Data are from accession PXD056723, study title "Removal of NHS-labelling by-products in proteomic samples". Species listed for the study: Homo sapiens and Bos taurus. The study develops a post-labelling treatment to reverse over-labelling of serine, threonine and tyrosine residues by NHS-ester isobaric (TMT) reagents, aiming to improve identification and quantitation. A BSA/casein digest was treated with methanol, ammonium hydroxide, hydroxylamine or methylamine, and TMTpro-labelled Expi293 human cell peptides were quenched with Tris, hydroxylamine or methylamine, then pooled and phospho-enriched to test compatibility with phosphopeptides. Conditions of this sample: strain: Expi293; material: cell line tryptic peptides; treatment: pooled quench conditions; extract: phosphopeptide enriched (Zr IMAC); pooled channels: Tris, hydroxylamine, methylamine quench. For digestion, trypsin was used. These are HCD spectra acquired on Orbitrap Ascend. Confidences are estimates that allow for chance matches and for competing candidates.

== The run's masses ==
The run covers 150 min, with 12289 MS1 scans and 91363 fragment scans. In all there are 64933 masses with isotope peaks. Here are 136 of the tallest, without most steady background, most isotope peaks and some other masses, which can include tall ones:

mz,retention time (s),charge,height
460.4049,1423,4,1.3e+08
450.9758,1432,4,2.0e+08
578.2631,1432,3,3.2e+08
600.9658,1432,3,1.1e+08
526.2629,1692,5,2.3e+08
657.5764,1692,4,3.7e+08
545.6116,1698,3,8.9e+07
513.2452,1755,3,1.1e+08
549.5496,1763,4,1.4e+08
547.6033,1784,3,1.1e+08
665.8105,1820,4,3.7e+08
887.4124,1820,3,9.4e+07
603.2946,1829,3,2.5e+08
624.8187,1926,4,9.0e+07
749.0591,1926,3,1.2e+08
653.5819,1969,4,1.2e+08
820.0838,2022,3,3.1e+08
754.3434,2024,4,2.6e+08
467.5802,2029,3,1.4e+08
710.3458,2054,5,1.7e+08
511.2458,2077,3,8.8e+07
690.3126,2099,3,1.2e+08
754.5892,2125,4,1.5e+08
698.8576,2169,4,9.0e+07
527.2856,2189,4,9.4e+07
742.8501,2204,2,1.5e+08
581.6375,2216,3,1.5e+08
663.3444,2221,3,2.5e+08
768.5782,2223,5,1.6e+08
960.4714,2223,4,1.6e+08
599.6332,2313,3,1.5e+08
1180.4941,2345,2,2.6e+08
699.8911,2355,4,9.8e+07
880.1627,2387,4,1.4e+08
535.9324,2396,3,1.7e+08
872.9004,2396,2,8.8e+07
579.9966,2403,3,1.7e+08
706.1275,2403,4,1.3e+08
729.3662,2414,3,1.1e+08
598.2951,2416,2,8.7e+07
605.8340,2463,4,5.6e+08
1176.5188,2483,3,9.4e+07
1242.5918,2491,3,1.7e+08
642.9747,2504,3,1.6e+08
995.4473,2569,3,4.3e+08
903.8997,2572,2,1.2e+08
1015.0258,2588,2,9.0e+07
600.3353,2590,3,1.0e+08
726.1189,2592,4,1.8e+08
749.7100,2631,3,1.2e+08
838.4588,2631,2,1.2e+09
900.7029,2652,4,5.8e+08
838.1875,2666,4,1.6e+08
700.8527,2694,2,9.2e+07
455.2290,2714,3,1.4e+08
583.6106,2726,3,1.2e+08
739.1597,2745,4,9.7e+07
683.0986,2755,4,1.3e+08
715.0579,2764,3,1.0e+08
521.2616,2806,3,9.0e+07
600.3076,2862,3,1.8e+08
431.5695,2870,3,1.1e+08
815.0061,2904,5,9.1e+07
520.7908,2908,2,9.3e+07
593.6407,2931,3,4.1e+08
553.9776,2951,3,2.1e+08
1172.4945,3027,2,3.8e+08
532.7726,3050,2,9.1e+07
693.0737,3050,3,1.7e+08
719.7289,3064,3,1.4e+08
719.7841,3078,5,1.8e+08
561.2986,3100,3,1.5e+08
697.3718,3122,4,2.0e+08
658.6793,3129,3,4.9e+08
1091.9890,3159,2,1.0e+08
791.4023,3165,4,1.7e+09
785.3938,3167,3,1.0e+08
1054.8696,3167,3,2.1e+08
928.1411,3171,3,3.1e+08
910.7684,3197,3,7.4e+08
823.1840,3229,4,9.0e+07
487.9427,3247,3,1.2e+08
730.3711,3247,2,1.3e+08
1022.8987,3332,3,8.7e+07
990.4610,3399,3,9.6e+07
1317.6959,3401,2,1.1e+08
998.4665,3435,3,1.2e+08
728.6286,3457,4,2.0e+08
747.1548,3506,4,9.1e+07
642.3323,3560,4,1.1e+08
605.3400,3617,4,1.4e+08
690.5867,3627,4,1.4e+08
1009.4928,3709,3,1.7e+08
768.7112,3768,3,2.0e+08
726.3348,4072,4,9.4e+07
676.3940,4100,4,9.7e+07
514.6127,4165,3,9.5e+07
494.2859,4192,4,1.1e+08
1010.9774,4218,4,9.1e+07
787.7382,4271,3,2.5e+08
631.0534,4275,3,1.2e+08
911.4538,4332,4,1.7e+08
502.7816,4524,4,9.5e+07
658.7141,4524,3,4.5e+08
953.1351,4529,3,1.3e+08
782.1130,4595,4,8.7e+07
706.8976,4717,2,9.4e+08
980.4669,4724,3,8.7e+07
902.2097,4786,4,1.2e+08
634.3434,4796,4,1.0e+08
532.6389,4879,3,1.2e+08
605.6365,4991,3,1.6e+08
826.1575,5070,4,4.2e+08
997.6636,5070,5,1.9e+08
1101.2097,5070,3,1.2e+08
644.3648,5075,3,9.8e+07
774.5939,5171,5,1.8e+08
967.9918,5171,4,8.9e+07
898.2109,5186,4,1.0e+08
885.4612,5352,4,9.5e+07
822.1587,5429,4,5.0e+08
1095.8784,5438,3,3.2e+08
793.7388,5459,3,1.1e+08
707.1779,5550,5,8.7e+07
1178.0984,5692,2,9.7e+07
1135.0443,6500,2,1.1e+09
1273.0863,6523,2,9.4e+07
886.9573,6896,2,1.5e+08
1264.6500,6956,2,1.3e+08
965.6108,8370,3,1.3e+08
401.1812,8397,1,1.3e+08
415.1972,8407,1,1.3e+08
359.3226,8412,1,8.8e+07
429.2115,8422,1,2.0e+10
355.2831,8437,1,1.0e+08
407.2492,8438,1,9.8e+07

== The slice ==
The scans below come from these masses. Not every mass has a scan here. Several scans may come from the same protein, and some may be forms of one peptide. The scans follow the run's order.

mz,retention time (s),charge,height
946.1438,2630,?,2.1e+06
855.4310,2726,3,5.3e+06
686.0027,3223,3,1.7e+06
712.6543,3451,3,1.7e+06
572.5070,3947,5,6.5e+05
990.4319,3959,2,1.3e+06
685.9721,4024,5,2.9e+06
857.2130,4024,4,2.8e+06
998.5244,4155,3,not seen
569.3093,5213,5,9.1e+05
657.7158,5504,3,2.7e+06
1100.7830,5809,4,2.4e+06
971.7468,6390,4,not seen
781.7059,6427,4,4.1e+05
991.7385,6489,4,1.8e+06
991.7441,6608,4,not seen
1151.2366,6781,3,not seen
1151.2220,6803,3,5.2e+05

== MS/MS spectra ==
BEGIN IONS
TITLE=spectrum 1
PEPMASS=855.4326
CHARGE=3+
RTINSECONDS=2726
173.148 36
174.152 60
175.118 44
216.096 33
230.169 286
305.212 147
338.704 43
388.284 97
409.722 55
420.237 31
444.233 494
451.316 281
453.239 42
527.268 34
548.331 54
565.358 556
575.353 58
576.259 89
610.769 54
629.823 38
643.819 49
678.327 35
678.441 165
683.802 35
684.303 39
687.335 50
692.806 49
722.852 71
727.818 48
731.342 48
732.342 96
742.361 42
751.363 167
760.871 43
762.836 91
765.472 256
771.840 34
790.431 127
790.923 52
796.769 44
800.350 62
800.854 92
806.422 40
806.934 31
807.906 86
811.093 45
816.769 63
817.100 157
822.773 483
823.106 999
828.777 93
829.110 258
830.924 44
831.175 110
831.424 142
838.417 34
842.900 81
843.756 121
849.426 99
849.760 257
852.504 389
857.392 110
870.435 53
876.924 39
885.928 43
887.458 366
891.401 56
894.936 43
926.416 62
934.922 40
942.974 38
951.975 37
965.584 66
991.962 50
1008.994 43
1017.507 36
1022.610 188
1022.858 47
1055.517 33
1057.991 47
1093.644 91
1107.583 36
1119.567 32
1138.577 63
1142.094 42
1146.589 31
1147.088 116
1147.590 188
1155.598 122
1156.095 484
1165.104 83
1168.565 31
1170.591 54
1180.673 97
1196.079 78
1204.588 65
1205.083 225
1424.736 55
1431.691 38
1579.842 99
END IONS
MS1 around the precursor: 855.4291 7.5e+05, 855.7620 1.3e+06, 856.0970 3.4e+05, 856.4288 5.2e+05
Candidates:
  (tmtpro)-NRENS(ph)PSSQSAGLSSINK(tmtpro) (prob. 99%)
Protein: Zinc finger protein 106 (ZNF106, Q9H2Y7)
What each peak is: 823.11: precursor-H3PO4 3+ isotope, 565.36: y2, 444.23: b5-H3PO4 2+, 822.77: precursor-H3PO4 3+, 852.50: y5, 887.46: b5-H3PO4, 451.32: y1, 849.76: precursor-NH3 3+, 765.47: y4, 1022.61: y7, 751.36: b12-H3PO4 2+, 678.44: y3, 305.21: tag ion, 790.43: y13 2+, 849.43: precursor-H2O 3+, 1579.84: y13, 1180.67: y9, 800.85: b12 2+ isotope, 762.84: b11-H2O 2+, 1093.64: y8, 576.26: b7-H2O 2+, 807.91: b13-H3PO4 2+, 722.85: b11-H3PO4 2+, 965.58: y6, 800.35: b12 2+, 575.35: b2, 891.40: b14-H2O 2+, 409.72: b4 2+, 548.33: y2-NH3, 687.34: b10-H3PO4 2+, 692.81: b9 2+, 643.82: b9-H3PO4 2+, 894.94: b15-H3PO4 2+, 934.92: b15-H2O 2+, 684.30: b9-H2O 2+ isotope, 683.80: b9-H2O 2+, 771.84: b11 2+, 216.10: internal-SQ

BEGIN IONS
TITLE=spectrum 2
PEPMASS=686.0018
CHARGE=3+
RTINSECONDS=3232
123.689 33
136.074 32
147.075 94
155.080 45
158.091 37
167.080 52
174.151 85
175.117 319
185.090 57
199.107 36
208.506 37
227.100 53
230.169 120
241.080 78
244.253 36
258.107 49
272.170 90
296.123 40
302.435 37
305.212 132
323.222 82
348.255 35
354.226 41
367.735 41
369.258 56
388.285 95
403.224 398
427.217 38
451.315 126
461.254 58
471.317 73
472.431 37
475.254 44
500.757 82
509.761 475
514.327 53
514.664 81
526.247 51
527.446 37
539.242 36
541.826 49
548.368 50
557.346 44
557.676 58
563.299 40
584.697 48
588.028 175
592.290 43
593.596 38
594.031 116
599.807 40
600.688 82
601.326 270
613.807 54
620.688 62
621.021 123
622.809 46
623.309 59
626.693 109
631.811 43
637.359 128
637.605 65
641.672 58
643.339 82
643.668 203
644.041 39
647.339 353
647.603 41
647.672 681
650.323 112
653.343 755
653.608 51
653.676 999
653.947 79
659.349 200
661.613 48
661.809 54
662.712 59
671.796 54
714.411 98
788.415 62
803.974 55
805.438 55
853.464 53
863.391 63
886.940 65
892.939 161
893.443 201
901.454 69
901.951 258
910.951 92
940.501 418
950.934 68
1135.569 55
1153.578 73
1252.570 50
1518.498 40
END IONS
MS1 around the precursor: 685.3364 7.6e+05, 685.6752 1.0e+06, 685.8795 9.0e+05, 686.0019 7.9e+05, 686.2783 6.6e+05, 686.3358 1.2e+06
Candidates:
  (tmtpro)-RATGDGSS(ph)PELPSLER (prob. 90%)
Protein: Zinc finger protein 106 (ZNF106, Q9H2Y7)
What each peak is: 653.68: precursor-H3PO4 3+ isotope, 653.34: precursor-H3PO4 3+, 509.76: b8-H3PO4 2+, 940.50: y8, 403.22: b5 2+, 175.12: y1, 601.33: y5, 305.21: tag ion, 714.41: y6, 1153.58: y11-H3PO4, 788.42: b5-NH3, 623.31: b10-H3PO4 2+ isotope, 805.44: b5, 671.80: b10 2+, 622.81: b10-H3PO4 2+, 475.25: b7 2+, 427.22: internal-ELPS, 158.09: y1-NH3

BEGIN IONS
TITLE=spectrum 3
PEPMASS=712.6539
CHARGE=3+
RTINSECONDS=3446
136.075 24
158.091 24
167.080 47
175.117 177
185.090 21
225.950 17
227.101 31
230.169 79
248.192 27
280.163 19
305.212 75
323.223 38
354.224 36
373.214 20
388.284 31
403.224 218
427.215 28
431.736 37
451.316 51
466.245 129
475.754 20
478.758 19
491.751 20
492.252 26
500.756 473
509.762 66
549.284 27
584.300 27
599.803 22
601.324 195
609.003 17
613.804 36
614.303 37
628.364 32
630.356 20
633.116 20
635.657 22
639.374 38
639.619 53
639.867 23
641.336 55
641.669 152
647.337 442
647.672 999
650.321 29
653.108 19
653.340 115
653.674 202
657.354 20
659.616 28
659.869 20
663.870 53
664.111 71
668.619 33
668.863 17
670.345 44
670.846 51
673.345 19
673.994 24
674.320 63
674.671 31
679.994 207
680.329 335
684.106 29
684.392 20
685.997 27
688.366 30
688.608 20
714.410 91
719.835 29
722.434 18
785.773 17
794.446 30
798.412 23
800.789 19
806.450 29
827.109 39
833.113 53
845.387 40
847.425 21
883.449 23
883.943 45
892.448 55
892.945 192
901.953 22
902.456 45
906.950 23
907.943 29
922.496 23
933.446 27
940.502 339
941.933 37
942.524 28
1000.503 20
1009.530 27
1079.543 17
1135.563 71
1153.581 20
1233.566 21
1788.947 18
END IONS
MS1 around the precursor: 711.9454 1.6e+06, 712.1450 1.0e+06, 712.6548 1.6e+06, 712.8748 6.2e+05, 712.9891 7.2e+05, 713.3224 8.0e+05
Compared with scan 2, this peptide measures about 79.96 Da heavier. Recurring here: that scan's b5 2+, y1, y5, y6 and y8.
Candidates:
  (tmtpro)-RATGDGS(ph)S(ph)PELPSLER (prob. 90%)
Protein: Zinc finger protein 106 (ZNF106, Q9H2Y7)
What each peak is: 940.50: y8, 680.33: precursor-H3PO4 3+ isotope, 403.22: b5 2+, 679.99: precursor-H3PO4 3+, 601.32: y5, 175.12: y1, 466.25: b7-H3PO4 2+, 714.41: y6, 305.21: tag ion, 431.74: b6 2+, 427.22: internal-ELPS, 584.30: y5-NH3, 1009.53: y9-H3PO4, 158.09: y1-NH3, 922.50: y8-H2O

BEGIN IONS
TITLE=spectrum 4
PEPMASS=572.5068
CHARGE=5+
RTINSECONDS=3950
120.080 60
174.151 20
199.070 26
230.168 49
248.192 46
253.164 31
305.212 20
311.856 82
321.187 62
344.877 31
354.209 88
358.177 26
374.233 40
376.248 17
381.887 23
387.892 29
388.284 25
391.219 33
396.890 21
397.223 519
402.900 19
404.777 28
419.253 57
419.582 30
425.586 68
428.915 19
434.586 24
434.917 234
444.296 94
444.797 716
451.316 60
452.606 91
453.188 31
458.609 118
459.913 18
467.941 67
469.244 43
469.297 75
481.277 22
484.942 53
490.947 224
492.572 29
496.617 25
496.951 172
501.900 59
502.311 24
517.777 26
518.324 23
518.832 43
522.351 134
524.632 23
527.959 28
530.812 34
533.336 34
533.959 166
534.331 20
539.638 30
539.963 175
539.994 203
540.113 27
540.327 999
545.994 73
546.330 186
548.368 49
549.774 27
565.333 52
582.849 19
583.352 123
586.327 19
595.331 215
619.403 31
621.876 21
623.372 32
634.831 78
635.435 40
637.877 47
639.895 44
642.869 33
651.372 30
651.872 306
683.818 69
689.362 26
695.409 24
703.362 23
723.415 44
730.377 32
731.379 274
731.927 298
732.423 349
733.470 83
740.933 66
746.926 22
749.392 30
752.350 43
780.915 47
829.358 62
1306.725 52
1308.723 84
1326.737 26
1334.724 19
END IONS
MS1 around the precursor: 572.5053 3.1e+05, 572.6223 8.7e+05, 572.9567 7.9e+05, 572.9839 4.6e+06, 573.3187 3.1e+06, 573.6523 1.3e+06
Candidates:
  (tmtpro)-RHSAQLSS(ph)DHIIPLM(ox)HLAK(tmtpro) (prob. 40%)
  (tmtpro)-RHSAQLS(ph)SDHIIPLM(ox)HLAK(tmtpro) (prob. 35%)
  (tmtpro)-RHS(ph)AQLSSDHIIPLM(ox)HLAK(tmtpro) (prob. 10%)
These differ only in where the modification sits.
Protein: Zinc finger protein 106 (ZNF106, Q9H2Y7)
What each peak is (top candidate): 522.35: y2, 634.83: b9-H3PO4 2+, 683.82: b9 2+, 451.32: y1, 501.90: b10 3+, 565.33: y7 2+, 752.35: b10 2+, 635.44: y3, 533.34: y7-CH4SO 2+, 344.88: y6 3+, 253.16: y2-NH3 2+, 703.36: b10-H3PO4 2+, 621.88: y8 2+, 305.21: tag ion

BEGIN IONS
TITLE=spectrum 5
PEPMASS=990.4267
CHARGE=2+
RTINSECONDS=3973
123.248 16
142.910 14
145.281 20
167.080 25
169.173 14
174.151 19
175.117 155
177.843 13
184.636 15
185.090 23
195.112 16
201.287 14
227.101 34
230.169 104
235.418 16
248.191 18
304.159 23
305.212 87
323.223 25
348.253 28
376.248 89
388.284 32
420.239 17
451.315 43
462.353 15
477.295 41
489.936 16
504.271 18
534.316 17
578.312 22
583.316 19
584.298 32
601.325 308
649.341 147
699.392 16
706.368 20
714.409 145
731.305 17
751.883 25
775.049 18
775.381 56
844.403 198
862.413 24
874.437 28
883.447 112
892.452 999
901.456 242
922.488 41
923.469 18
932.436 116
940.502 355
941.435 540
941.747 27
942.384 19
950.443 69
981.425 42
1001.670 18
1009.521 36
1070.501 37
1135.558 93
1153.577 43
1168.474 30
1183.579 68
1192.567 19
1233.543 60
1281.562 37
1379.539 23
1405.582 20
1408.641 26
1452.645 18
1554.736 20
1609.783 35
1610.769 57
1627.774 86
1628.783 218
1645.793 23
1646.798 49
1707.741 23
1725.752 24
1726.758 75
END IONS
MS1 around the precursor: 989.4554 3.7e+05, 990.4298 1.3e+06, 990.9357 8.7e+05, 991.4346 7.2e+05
Relative to scan 2, this peptide measures about 76.14 Da lighter. The peaks in common include scan 2's y1, y5, y6 and y8.
Candidates:
  (tmtpro)-ATGDGS(ph)S(ph)PELPSLER (prob. 99%)
Protein: Zinc finger protein 106 (ZNF106, Q9H2Y7)
What each peak is: 941.44: precursor-H3PO4 2+, 940.50: y8, 601.33: y5, 175.12: y1, 649.34: b4, 714.41: y6, 376.25: b1, 305.21: tag ion, 1233.54: y11-H3PO4, 775.38: b6-H3PO4, 981.43: precursor-H2O 2+, 922.49: y8-H2O, 477.30: b2, 1281.56: b10-H3PO4, 1009.52: y9-H3PO4, 227.10: internal-PE, 584.30: y5-NH3, 1168.47: b9-H3PO4, 348.25: a1, 167.08: internal-PS-H2O, 304.16: y2, 185.09: internal-PS, 1379.54: b10, 706.37: b5, 1405.58: y13-H3PO4, 583.32: y5-H2O, 942.38: b7-H3PO4, 923.47: y8-NH3, 504.27: y4, 534.32: b3

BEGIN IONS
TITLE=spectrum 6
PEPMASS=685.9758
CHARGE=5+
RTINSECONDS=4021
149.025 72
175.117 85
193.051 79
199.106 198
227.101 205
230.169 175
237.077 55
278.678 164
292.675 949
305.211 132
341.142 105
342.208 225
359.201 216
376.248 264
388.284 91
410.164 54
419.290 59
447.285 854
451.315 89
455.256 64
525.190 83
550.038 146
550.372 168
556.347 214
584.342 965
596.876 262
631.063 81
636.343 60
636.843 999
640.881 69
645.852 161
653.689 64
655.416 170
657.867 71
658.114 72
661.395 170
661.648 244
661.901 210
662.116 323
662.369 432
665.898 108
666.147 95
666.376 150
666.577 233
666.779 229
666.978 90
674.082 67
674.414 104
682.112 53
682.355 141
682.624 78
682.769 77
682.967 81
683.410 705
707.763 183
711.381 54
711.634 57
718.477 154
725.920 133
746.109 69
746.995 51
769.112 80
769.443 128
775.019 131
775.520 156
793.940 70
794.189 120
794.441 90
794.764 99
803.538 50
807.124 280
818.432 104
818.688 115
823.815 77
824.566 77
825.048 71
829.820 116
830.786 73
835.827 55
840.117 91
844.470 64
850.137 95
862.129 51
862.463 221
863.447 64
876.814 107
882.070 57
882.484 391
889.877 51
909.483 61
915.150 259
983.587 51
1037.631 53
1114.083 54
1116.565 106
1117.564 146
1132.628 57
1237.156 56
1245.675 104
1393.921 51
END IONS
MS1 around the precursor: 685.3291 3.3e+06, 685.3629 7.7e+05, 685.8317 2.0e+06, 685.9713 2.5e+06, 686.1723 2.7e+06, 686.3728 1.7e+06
Candidates:
  (tmtpro)-AAHVPENS(ph)DTEQDVLTVK(tmtpro)PVRK(tmtpro) (prob. 70%)
  (tmtpro)-AAHVPENSDT(ph)EQDVLTVK(tmtpro)PVRK(tmtpro) (prob. 30%)
These differ only in where the modification sits.
Protein: Zinc finger protein 106 (ZNF106, Q9H2Y7)
What each peak is (top candidate): 584.34: b3, 292.68: b3 2+, 447.29: b2, 683.41: b4, 376.25: b1, 915.15: y18 3+, 666.58: precursor-H3PO4 5+ isotope, 666.78: precursor-H3PO4 5+ 2nd isotope, 342.21: b4 2+, 556.35: a3, 707.76: y13 3+, 655.42: a4, 550.37: y9 3+ isotope, 775.52: y8 2+ isotope, 718.48: y7 2+, 666.38: precursor-H3PO4 5+, 550.04: y9 3+, 305.21: tag ion, 775.02: y8 2+, 341.14: internal-PEN, 674.41: y12 3+ isotope, 666.98: precursor-H3PO4 5+ 3rd isotope, 451.32: y1, 631.06: y11 3+, 746.11: y14 3+, 674.08: y12 3+, 455.26: b6 2+, 419.29: a2, 882.07: y10 2+, 889.88: b13 2+, 803.54: y4

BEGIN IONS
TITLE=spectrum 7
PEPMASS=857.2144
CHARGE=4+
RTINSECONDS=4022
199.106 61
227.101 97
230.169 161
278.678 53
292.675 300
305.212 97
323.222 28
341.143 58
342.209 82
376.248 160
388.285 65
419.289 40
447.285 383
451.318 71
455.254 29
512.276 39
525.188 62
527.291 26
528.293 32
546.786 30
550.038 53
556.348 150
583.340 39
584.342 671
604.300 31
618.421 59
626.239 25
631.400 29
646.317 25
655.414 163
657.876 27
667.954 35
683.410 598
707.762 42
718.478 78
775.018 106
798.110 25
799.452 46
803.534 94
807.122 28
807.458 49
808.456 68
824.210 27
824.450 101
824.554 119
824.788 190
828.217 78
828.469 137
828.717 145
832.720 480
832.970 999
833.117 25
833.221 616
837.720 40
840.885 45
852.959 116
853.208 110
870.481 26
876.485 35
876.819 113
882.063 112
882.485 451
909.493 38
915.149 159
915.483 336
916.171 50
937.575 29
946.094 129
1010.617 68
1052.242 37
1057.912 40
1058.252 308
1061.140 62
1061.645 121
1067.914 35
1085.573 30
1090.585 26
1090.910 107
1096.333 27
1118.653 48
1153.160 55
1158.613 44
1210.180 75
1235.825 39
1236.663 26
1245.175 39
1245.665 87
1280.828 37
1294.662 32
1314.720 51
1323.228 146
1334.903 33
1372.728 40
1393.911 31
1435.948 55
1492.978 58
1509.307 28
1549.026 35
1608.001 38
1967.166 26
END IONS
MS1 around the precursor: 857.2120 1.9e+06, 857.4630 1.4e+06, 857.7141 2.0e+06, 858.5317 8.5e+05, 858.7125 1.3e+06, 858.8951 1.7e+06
Candidates:
  (tmtpro)-AAHVPENS(ph)DTEQDVLTVK(tmtpro)PVRK(tmtpro) (prob. 99%)
Protein: Zinc finger protein 106 (ZNF106, Q9H2Y7)
What each peak is: 832.97: precursor-H3PO4 4+ isotope, 584.34: b3, 833.22: precursor-H3PO4 4+ 2nd isotope, 683.41: b4, 832.72: precursor-H3PO4 4+, 447.29: b2, 915.48: y18 3+ isotope, 292.68: b3 2+, 655.41: a4, 376.25: b1, 915.15: y18 3+, 556.35: a3, 1323.23: y18-H3PO4 2+, 946.09: y11 2+, 1061.65: y13 2+ isotope, 824.55: y9 2+, 852.96: precursor-NH3 4+, 882.06: y10 2+, 853.21: precursor-NH3 4+ isotope, 775.02: y8 2+, 305.21: tag ion, 227.10: internal-PE, 803.53: y4, 342.21: b4 2+, 718.48: y7 2+, 1210.18: y16-H3PO4 2+, 451.32: y1, 1010.62: y12 2+, 1061.14: y13 2+, 199.11: internal-PE-CO, 618.42: y5 2+, 341.14: internal-PEN, 1153.16: y15-H3PO4 2+, 1435.95: y7, 550.04: y9 3+, 1118.65: y14 2+, 840.89: b13-H3PO4 2+, 707.76: y13 3+, 419.29: a2, 1235.83: y5, 512.28: b7 2+, 1549.03: y8, 667.95: y6 2+, 1334.90: y6, 604.30: b9-H3PO4 2+, 546.79: b8-H3PO4 2+, 937.58: y11-NH3 2+, 455.25: b6 2+

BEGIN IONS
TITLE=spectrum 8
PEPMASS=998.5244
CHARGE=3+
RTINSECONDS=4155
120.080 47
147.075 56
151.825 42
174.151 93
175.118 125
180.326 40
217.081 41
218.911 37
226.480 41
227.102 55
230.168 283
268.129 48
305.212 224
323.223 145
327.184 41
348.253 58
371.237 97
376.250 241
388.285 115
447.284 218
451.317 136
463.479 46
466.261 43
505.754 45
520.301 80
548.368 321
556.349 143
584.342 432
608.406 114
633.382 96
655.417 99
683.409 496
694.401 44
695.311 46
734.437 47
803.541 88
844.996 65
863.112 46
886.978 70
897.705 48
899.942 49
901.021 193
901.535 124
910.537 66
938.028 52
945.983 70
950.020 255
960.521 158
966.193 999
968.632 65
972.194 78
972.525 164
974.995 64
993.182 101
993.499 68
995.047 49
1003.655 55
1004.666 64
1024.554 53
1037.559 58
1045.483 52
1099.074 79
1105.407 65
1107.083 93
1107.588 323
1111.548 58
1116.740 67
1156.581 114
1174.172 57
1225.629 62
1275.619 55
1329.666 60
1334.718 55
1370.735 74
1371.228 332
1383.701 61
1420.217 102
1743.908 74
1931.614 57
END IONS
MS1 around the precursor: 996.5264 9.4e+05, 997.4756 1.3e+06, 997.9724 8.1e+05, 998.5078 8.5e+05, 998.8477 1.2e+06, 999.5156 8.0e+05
Compared with scan 7, the neutral mass is about 432.28 Da lighter. Shared peaks include scan 7's b1, b2, b3 and b4. Shifted by that mass, divided by the ion's charge: that scan's y5 to 803.54 (y4 here), y7 to 1003.66 (y6 here), y8 to 1116.74 (y7 here), y9 2+ to 608.41 (y8 2+ here), y13 2+ to 845.00 (y12 2+ here).
Candidates:
  (tmtpro)-AAHVPENS(ph)DTEQDVLTVK(tmtpro)PVR (prob. 95%)
Protein: Zinc finger protein 106 (ZNF106, Q9H2Y7)
What each peak is: 683.41: b4, 584.34: b3, 376.25: b1, 305.21: tag ion, 447.28: b2, 556.35: a3, 175.12: y1, 608.41: y8 2+, 655.42: a4, 371.24: y3, 1107.08: y17-H3PO4 2+, 803.54: y4, 1116.74: y7, 845.00: y12 2+, 1004.67: y6 isotope, 348.25: a1, 1003.66: y6, 695.31: b10-NH3 2+

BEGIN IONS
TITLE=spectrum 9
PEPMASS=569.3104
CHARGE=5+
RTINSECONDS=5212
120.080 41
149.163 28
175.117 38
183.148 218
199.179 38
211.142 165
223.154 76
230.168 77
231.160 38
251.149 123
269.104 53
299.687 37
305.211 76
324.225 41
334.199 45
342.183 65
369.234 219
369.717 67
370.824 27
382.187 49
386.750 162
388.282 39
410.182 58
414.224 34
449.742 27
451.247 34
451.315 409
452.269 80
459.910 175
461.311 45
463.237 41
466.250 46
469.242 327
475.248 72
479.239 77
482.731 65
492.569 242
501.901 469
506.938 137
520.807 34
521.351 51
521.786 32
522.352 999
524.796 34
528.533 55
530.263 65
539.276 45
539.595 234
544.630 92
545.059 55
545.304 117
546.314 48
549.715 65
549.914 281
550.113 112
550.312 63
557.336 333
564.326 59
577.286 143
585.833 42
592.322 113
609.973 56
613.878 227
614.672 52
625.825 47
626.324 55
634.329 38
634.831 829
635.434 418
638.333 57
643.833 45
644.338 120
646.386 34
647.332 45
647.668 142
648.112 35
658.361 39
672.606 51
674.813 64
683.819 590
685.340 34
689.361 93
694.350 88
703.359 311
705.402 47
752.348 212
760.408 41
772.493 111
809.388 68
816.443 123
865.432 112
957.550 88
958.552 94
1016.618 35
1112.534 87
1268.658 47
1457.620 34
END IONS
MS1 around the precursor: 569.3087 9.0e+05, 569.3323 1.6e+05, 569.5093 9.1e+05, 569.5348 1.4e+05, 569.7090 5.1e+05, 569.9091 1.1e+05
Candidates:
  (tmtpro)-RHS(ph)AQLSSDHIIPLMHLAK(tmtpro) (prob. 99%)
Protein: Zinc finger protein 106 (ZNF106, Q9H2Y7)
What each peak is: 522.35: y2, 634.83: b9-H3PO4 2+, 683.82: b9 2+, 501.90: b10 3+, 635.43: y3, 451.32: y1, 557.34: y7 2+, 703.36: b10-H3PO4 2+, 539.60: b11 3+, 613.88: y8 2+, 183.15: internal-IP-CO, 752.35: b10 2+, 211.14: internal-IP, 386.75: y4 2+, 577.29: b12 3+, 251.15: internal-HI, 816.44: b12-H3PO4 2+, 592.32: internal-PLMHL, 865.43: b12 2+, 772.49: y4, 452.27: y5 2+, 479.24: internal-PLMH, 305.21: tag ion, 223.15: internal-HI-CO, 369.72: b4-H3PO4 2+, 482.73: b5 2+, 342.18: internal-PLM, 549.72: precursor-H3PO4 5+, 674.81: b9-H2O 2+, 269.10: internal-MH, 382.19: internal-LMH, 1268.66: b9-H3PO4, 647.33: b14 3+, 334.20: b3-H3PO4 2+, 461.31: b1, 539.28: b6 2+, 324.23: internal-IIP, 231.16: b1 2+, 299.69: b2 2+, 1016.62: y6

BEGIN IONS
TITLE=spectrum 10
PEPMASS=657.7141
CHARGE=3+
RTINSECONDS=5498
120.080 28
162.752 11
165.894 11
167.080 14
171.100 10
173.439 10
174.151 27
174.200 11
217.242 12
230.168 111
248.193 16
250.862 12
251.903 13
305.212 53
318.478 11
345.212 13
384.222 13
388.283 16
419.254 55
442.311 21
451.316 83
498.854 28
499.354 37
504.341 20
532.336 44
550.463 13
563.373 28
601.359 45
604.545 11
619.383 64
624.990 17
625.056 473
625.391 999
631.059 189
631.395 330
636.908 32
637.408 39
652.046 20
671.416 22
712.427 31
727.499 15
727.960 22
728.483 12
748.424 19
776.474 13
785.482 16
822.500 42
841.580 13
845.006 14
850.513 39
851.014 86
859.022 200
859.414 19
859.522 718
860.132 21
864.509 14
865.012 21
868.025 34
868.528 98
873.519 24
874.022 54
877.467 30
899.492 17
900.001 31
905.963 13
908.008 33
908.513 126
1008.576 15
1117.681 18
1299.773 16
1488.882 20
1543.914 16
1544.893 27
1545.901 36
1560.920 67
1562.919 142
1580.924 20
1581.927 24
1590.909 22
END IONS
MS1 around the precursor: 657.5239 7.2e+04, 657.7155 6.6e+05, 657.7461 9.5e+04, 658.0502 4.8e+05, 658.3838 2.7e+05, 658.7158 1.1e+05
Candidates:
  (tmtpro)-NLS(ph)FEIK(tmtpro)K(tmtpro) (prob. 99%)
Protein: Tyrosine-protein phosphatase non-receptor type 12 (PTPN12, Q05209)
What each peak is: 625.39: precursor-H3PO4 3+ isotope, 625.06: precursor-H3PO4 3+, 451.32: y1, 419.25: b1, 305.21: tag ion, 601.36: b3-H3PO4, 532.34: b2, 637.41: y5 2+ isotope, 636.91: y5 2+, 877.47: b5-H3PO4, 498.85: y3 2+, 120.08: Imm-F, 563.37: y4 2+, 727.96: y7-H3PO4 2+, 671.42: y6-H3PO4 2+, 442.31: y2 2+, 504.34: a2, 652.05: precursor-NH3 3+, 748.42: b4-H3PO4

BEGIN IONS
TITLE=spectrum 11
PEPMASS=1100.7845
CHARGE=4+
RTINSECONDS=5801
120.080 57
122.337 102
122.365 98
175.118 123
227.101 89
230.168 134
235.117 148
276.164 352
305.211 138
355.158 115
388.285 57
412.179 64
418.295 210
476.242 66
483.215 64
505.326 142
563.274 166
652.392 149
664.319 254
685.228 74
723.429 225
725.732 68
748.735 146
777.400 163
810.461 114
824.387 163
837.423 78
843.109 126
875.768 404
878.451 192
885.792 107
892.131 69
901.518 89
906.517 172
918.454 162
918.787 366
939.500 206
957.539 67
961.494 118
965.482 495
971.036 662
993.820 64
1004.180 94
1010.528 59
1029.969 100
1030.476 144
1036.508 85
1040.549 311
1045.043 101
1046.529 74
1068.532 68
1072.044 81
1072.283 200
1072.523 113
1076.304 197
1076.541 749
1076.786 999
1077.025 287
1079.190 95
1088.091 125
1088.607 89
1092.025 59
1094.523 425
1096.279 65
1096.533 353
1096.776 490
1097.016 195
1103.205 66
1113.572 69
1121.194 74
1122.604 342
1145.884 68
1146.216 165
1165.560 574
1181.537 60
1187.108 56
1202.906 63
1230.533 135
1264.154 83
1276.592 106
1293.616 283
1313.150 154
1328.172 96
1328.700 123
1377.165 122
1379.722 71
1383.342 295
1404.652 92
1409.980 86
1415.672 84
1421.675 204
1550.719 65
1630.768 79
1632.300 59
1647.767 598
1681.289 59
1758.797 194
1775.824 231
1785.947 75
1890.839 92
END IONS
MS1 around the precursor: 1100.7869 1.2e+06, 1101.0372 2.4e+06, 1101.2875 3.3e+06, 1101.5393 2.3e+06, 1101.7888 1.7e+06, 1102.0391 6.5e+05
Candidates:
  (tmtpro)-LSFASETPLEK(tmtpro)EPHS(ph)PADQPEQQAESTLTSAETR (prob. 99%)
Protein: Zinc finger protein 106 (ZNF106, Q9H2Y7)
What each peak is: 971.04: b12 2+, 1647.77: y15, 1165.56: y11, 965.48: y9, 1096.78: precursor-NH3 4+ isotope, 1094.52: y10, 875.77: b18 3+, 918.79: b19 3+ isotope, 1096.53: precursor-NH3 4+, 276.16: y2, 1122.60: b15-H3PO4 2+, 1040.55: b7, 1293.62: y12, 664.32: y6, 1775.82: y16, 723.43: b4, 418.30: b1, 939.50: b6, 1421.68: y13, 1758.80: y16-NH3, 878.45: y8, 906.52: b11 2+, 563.27: y5, 1146.22: b25 3+ isotope, 824.39: y15 2+, 777.40: y7, 918.45: b19 3+, 1313.15: b18 2+, 652.39: b3, 235.12: internal-PH, 1030.48: y19 2+ isotope, 505.33: b2, 305.21: tag ion, 1230.53: y22 2+, 1088.09: b14 2+, 175.12: y1, 1377.17: b19 2+, 355.16: internal-QPE, 810.46: b5, 1276.59: y12-NH3, 1029.97: y19 2+, 1079.19: b23 3+, 1404.65: y13-NH3, 1890.84: y17, 227.10: internal-EP, 901.52: internal-PLEK(tmtpro)E, 1036.51: b22 3+, 1264.15: b18-H3PO4 2+, 837.42: b17 3+, 685.23: internal-PHS(ph)PAD, 1379.72: b10, 725.73: b14 3+, 1145.88: b25 3+, 476.24: y4, 1550.72: y14, 1096.28: precursor-H2O 4+, 412.18: internal-PADQ, 993.82: b21 3+, 483.22: internal-QPEQ, 1181.54: y22-H3PO4 2+, 120.08: Imm-F

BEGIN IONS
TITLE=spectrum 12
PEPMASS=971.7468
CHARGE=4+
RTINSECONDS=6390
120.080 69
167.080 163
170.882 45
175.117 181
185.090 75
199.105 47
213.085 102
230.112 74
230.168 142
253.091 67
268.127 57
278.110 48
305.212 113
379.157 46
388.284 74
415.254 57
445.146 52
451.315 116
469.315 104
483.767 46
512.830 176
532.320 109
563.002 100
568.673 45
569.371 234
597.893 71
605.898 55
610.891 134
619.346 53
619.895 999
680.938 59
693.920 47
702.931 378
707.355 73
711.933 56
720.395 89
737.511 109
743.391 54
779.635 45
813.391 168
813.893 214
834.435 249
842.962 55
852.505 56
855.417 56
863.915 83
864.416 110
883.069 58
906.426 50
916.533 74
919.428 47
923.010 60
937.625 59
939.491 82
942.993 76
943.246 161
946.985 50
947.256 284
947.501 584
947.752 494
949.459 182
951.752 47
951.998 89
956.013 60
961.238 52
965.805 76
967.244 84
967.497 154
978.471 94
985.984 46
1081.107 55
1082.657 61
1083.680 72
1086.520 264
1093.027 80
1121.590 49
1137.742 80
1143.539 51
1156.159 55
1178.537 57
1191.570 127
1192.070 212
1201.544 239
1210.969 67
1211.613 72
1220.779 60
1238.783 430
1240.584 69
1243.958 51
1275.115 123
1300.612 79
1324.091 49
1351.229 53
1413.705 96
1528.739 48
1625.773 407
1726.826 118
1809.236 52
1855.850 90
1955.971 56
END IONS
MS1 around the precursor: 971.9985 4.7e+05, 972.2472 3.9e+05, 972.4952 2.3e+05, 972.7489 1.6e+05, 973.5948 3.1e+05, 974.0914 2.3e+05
Candidates:
  (tmtpro)-K(tmtpro)TVSLTPS(ph)PTTQVETPDLVDHDNTSPLFR (prob. 98%)
Protein: Tyrosine-protein phosphatase non-receptor type 12 (PTPN12, Q05209)
What each peak is: 619.90: b6 2+, 947.50: precursor-H3PO4 4+ isotope, 947.75: precursor-H3PO4 4+ 2nd isotope, 1238.78: b6, 1625.77: y14, 702.93: b8-H3PO4 2+, 947.26: precursor-H3PO4 4+, 1086.52: y9, 834.44: y7, 1201.54: y10, 569.37: b5 2+, 813.89: y14 2+ isotope, 1192.07: y21 2+ isotope, 949.46: y8, 175.12: y1, 512.83: b4 2+, 813.39: y14 2+, 167.08: internal-SP-H2O, 967.50: precursor-NH3 4+, 610.89: b6-H2O 2+, 1191.57: y21 2+, 1726.83: y15, 305.21: tag ion, 864.42: y15 2+ isotope, 737.51: b1, 532.32: y4, 469.32: b3 2+, 213.09: internal-PD, 1413.71: y12, 1855.85: y16, 720.40: y6, 967.24: precursor-H2O 4+, 863.92: y15 2+, 1137.74: b5, 1300.61: y11, 185.09: internal-SP, 916.53: b12-H3PO4 2+, 230.11: internal-TQ, 707.36: y12 2+, 120.08: Imm-F, 253.09: internal-DH, 1220.78: b6-H2O, 937.63: b3, 852.51: b11-H3PO4 2+, 1081.11: b15-H3PO4 2+, 619.35: y5, 1121.59: b15-NH3 2+, 1528.74: y13, 919.43: y16-H2O 2+, 199.11: internal-TP

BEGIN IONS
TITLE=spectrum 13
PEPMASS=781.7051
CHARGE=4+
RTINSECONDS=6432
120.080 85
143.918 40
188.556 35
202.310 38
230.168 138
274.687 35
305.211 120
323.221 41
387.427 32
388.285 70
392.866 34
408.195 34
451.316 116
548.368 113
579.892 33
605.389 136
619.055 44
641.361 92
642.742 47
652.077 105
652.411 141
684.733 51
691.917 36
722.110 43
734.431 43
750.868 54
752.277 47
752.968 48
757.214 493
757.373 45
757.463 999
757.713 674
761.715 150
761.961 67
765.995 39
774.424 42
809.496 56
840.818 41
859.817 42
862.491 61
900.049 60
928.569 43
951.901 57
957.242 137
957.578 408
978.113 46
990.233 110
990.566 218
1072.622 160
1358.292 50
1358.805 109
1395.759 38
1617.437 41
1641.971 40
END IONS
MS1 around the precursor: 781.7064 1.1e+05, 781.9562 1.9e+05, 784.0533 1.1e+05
Candidates:
  (tmtpro)-NLS(ph)FEIK(tmtpro)K(tmtpro)VPLQEGPK(tmtpro) (prob. 90%)
Protein: Tyrosine-protein phosphatase non-receptor type 12 (PTPN12, Q05209)
What each peak is: 757.46: precursor-H3PO4 4+ isotope, 757.71: precursor-H3PO4 4+ 2nd isotope, 757.21: precursor-H3PO4 4+, 1072.62: y7, 605.39: y3, 305.21: tag ion, 451.32: y1, 548.37: y2, 120.08: Imm-F, 862.49: y5, 684.73: b9 3+, 734.43: y4, 274.69: y2 2+

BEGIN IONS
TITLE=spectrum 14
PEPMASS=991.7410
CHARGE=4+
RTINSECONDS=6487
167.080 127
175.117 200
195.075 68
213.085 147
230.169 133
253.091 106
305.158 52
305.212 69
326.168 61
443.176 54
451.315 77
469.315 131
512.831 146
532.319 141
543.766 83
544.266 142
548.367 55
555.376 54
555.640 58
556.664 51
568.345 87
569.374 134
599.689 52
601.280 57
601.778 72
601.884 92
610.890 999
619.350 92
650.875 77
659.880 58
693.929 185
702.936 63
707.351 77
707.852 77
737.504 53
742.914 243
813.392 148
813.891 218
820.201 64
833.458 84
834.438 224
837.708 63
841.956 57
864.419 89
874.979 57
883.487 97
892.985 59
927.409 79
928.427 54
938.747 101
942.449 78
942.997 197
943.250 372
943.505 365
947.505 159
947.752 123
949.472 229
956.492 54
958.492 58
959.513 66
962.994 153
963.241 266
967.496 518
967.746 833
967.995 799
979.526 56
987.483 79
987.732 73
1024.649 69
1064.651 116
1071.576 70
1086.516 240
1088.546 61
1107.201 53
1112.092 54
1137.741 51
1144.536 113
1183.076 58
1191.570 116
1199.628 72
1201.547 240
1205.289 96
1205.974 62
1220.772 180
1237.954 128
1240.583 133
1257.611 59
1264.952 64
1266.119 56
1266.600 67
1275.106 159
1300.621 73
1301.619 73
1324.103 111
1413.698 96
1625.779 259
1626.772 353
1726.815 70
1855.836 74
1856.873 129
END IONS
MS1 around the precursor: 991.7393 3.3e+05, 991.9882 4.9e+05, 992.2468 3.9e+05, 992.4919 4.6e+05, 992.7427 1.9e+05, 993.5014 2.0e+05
Against scan 12, this peptide measures about 79.98 Da heavier. The peaks in common include scan 12's y11, y12, y12 2+, y14, y14 2+, y15, y16 and y21 2+. Moved by the same mass, divided by the ion's charge: that scan's b6 2+ to 659.88.
Candidates:
  (tmtpro)-K(tmtpro)TVSLT(ph)PS(ph)PTTQVETPDLVDHDNTSPLFR (prob. 98%)
Protein: Tyrosine-protein phosphatase non-receptor type 12 (PTPN12, Q05209)
What each peak is: 610.89: b6-H3PO4 2+, 1626.77: y14 isotope, 1625.78: y14, 742.91: b8-H3PO4 2+, 1086.52: y9, 1201.55: y10, 949.47: y8, 834.44: y7, 813.89: y14 2+ isotope, 175.12: y1, 1220.77: b6-H3PO4, 813.39: y14 2+, 512.83: b4 2+, 532.32: y4, 569.37: b5 2+, 469.32: b3 2+, 1191.57: y21 2+, 1413.70: y12, 619.35: y5, 543.77: y9 2+, 987.48: precursor-NH3 4+, 707.85: y12 2+ isotope, 650.88: b6-H2O 2+, 707.35: y12 2+, 1855.84: y16, 987.73: precursor-NH3 4+ isotope, 1301.62: y11 isotope, 1300.62: y11, 601.78: y10 2+ isotope, 1726.82: y15, 305.21: tag ion, 1024.65: b4, 326.17: internal-PDL, 1183.08: y21-NH3 2+, 659.88: b6 2+, 601.28: y10 2+, 841.96: b10-H3PO4 2+, 443.18: internal-ETPD, 928.43: y16 2+, 737.50: b1, 305.16: y2-NH3, 1137.74: b5

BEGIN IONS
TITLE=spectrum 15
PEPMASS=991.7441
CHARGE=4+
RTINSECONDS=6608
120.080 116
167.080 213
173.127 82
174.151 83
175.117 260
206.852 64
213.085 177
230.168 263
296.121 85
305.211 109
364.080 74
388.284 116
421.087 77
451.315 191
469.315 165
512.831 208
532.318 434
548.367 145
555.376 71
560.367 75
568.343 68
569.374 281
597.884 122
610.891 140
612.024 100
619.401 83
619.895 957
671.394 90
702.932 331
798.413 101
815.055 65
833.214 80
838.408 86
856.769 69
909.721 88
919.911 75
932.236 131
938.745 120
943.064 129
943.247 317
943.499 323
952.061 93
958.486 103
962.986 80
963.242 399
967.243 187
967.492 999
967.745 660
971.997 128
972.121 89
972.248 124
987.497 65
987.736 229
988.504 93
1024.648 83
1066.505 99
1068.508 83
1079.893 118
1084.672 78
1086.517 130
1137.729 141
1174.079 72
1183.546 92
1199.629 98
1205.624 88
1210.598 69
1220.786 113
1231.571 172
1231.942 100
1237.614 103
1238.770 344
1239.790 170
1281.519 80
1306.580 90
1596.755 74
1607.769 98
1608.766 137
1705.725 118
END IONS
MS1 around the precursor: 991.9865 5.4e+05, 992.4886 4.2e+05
The same precursor as scan 14, but 2 min later. A modification may sit on another residue here, which would move the fragments between the two sites. The peaks in common include scan 14's b3 2+, b4, b4 2+, b5, b5 2+, y1 and y4.
Candidates:
  (tmtpro)-K(tmtpro)TVSLTPS(ph)PTTQVETPDLVDHDNTS(ph)PLFR (prob. 65%)
  (tmtpro)-K(tmtpro)TVSLTPS(ph)PTTQVETPDLVDHDNT(ph)SPLFR (prob. 10%)
  (tmtpro)-K(tmtpro)TVSLTPS(ph)PTTQVET(ph)PDLVDHDNTSPLFR (prob. 5%)
These differ only in where the modification sits.
Protein: Tyrosine-protein phosphatase non-receptor type 12 (PTPN12, Q05209), if the peptide is right
What each peak is (top candidate): 619.90: b6 2+, 532.32: y4, 1238.77: b6, 702.93: b8-H3PO4 2+, 569.37: b5 2+, 175.12: y1, 512.83: b4 2+, 967.24: precursor-H3PO4 4+, 1231.57: y21 2+, 469.32: b3 2+, 1137.73: b5, 610.89: b6-H2O 2+, 1608.77: y14-H3PO4 isotope, 943.06: y24 3+, 1705.73: y14, 120.08: Imm-F, 1220.79: b6-H2O, 305.21: tag ion, 1607.77: y14-H3PO4, 1183.55: y10-H3PO4, 1024.65: b4, 1068.51: y9-H3PO4, 1281.52: y10, 560.37: b5-H2O 2+, 987.50: precursor-NH3 4+

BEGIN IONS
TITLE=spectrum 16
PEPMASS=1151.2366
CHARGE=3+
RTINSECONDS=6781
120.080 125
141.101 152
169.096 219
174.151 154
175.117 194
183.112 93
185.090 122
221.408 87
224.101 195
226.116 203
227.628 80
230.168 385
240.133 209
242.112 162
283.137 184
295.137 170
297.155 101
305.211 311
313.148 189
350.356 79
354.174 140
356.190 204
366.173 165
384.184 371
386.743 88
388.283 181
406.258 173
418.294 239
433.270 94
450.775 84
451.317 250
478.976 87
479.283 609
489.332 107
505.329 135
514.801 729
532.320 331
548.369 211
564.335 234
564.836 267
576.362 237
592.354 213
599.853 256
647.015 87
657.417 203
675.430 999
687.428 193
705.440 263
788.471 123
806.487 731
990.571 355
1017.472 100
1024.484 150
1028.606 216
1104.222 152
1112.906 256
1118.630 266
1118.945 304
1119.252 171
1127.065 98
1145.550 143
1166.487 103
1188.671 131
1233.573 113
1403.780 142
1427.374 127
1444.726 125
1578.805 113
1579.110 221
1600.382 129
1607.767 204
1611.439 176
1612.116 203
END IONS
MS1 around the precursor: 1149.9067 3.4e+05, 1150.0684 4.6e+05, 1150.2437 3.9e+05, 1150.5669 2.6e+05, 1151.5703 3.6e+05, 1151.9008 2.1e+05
Candidates:
  (tmtpro)-TVSLTPSPTTQVETPDLVDHDNTS(ph)PLFR (prob. 75%)
  (tmtpro)-TVSLTPSPTTQVETPDLVDHDNT(ph)SPLFR (prob. 10%)
These differ only in where the modification sits.
Protein: Tyrosine-protein phosphatase non-receptor type 12 (PTPN12, Q05209)
What each peak is (top candidate): 806.49: b5, 990.57: b7, 532.32: y4, 305.21: tag ion, 705.44: b4, 592.35: b3, 1607.77: y14-H3PO4, 175.12: y1, 687.43: b4-H2O, 406.26: b1, 1145.55: precursor-NH3 3+, 505.33: b2, 1188.67: b9, 120.08: Imm-F, 788.47: b5-H2O, 1166.49: y9

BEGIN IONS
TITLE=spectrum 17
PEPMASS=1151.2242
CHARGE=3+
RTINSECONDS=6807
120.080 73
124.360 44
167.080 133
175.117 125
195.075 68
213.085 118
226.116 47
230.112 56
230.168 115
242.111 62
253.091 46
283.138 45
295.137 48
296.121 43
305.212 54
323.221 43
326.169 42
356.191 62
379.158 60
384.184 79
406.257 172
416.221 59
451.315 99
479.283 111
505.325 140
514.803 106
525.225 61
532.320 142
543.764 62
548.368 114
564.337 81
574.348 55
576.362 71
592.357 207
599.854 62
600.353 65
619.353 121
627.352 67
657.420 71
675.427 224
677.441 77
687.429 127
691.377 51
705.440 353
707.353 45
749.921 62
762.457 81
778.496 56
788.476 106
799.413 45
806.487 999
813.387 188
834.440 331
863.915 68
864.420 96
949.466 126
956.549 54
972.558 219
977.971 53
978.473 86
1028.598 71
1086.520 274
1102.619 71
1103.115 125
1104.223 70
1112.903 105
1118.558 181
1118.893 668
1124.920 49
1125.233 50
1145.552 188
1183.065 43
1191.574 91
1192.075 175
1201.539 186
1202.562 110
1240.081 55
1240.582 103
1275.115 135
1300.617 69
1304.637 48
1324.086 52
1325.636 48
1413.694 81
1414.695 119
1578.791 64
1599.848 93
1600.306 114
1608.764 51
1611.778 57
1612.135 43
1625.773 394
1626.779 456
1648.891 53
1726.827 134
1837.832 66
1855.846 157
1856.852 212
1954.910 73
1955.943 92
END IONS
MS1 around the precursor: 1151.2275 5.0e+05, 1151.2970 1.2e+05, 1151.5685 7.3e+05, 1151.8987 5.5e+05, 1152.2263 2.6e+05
Relative to scan 12, the neutral mass is about 432.31 Da lighter. Recurring here: that scan's y12, y12 2+, y14, y14 2+, y15, y15 2+, y16 and y21 2+. Shifted by that mass: that scan's b3 to 505.33 (b2 here), b5 to 705.44 (b4 here), b6 to 806.49 (b5 here).
Candidates:
  (tmtpro)-TVSLTPS(ph)PTTQVETPDLVDHDNTSPLFR (prob. 98%)
Protein: Tyrosine-protein phosphatase non-receptor type 12 (PTPN12, Q05209)
What each peak is: 806.49: b5, 1118.89: precursor-H3PO4 3+ isotope, 1626.78: y14 isotope, 1625.77: y14, 705.44: b4, 834.44: y7, 1086.52: y9, 972.56: b7-H3PO4, 1856.85: y16 isotope, 592.36: b3, 1145.55: precursor-NH3 3+, 813.39: y14 2+, 1201.54: y10, 1118.56: precursor-H3PO4 3+, 1192.08: y21 2+ isotope, 406.26: b1, 1855.85: y16, 532.32: y4, 505.33: b2, 1726.83: y15, 687.43: b4-H2O, 949.47: y8, 175.12: y1, 619.35: y5, 1414.70: y12 isotope, 213.09: internal-PD, 788.48: b5-H2O, 864.42: y15 2+ isotope, 1191.57: y21 2+, 978.47: y17 2+ isotope, 1413.69: y12, 677.44: a4, 120.08: Imm-F, 1954.91: y17, 1300.62: y11, 863.92: y15 2+, 1837.83: y16-H2O, 1578.79: b12-H2O, 543.76: y9 2+, 230.11: internal-TQ, 778.50: a5, 574.35: b3-H2O, 305.21: tag ion, 977.97: y17 2+, 1608.76: y14-NH3, 253.09: internal-DH, 707.35: y12 2+, 1183.07: y21-NH3 2+, 326.17: internal-PDL

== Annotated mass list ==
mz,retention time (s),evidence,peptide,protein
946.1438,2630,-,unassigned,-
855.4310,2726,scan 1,(tmtpro)-NRENS(ph)PSSQSAGLSSINK(tmtpro),ZNF106
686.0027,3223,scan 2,(tmtpro)-RATGDGSS(ph)PELPSLER,ZNF106
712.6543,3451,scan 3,(tmtpro)-RATGDGS(ph)S(ph)PELPSLER,ZNF106
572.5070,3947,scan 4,(tmtpro)-RHSAQLSS(ph)DHIIPLM(ox)HLAK(tmtpro) (site uncertain),ZNF106
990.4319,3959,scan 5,(tmtpro)-ATGDGS(ph)S(ph)PELPSLER,ZNF106
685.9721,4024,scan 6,(tmtpro)-AAHVPENS(ph)DTEQDVLTVK(tmtpro)PVRK(tmtpro) (site uncertain),ZNF106
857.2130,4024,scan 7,(tmtpro)-AAHVPENS(ph)DTEQDVLTVK(tmtpro)PVRK(tmtpro),ZNF106
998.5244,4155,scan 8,(tmtpro)-AAHVPENS(ph)DTEQDVLTVK(tmtpro)PVR,ZNF106
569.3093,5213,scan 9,(tmtpro)-RHS(ph)AQLSSDHIIPLMHLAK(tmtpro),ZNF106
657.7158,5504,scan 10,(tmtpro)-NLS(ph)FEIK(tmtpro)K(tmtpro),PTPN12
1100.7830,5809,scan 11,(tmtpro)-LSFASETPLEK(tmtpro)EPHS(ph)PADQPEQQAESTLTSAETR,ZNF106
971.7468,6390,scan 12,(tmtpro)-K(tmtpro)TVSLTPS(ph)PTTQVETPDLVDHDNTSPLFR,PTPN12
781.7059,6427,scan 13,(tmtpro)-NLS(ph)FEIK(tmtpro)K(tmtpro)VPLQEGPK(tmtpro),PTPN12
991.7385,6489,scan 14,(tmtpro)-K(tmtpro)TVSLT(ph)PS(ph)PTTQVETPDLVDHDNTSPLFR,PTPN12
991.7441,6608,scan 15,(tmtpro)-K(tmtpro)TVSLTPS(ph)PTTQVETPDLVDHDNTS(ph)PLFR (uncertain),"PTPN12, if the peptide is right"
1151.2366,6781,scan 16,(tmtpro)-TVSLTPSPTTQVETPDLVDHDNTS(ph)PLFR (site uncertain),PTPN12
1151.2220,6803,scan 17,(tmtpro)-TVSLTPS(ph)PTTQVETPDLVDHDNTSPLFR,PTPN12

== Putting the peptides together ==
- Scans 1, 2, 3, 4, 5, 6, 7, 8, 9 and 11: 7 peptides of Zinc finger protein 106 (ZNF106, Q9H2Y7). These scans cover residues 935-953, 1019-1034, 1275-1292, 1314-1347 and 1363-1384 of its 1883 residues.
- Scans 10, 12, 13, 14, 16 and 17: 4 peptides of Tyrosine-protein phosphatase non-receptor type 12 (PTPN12, Q05209). These scans cover residues 433-448 and 564-592 of its 780 residues. Scan 15 may belong here too.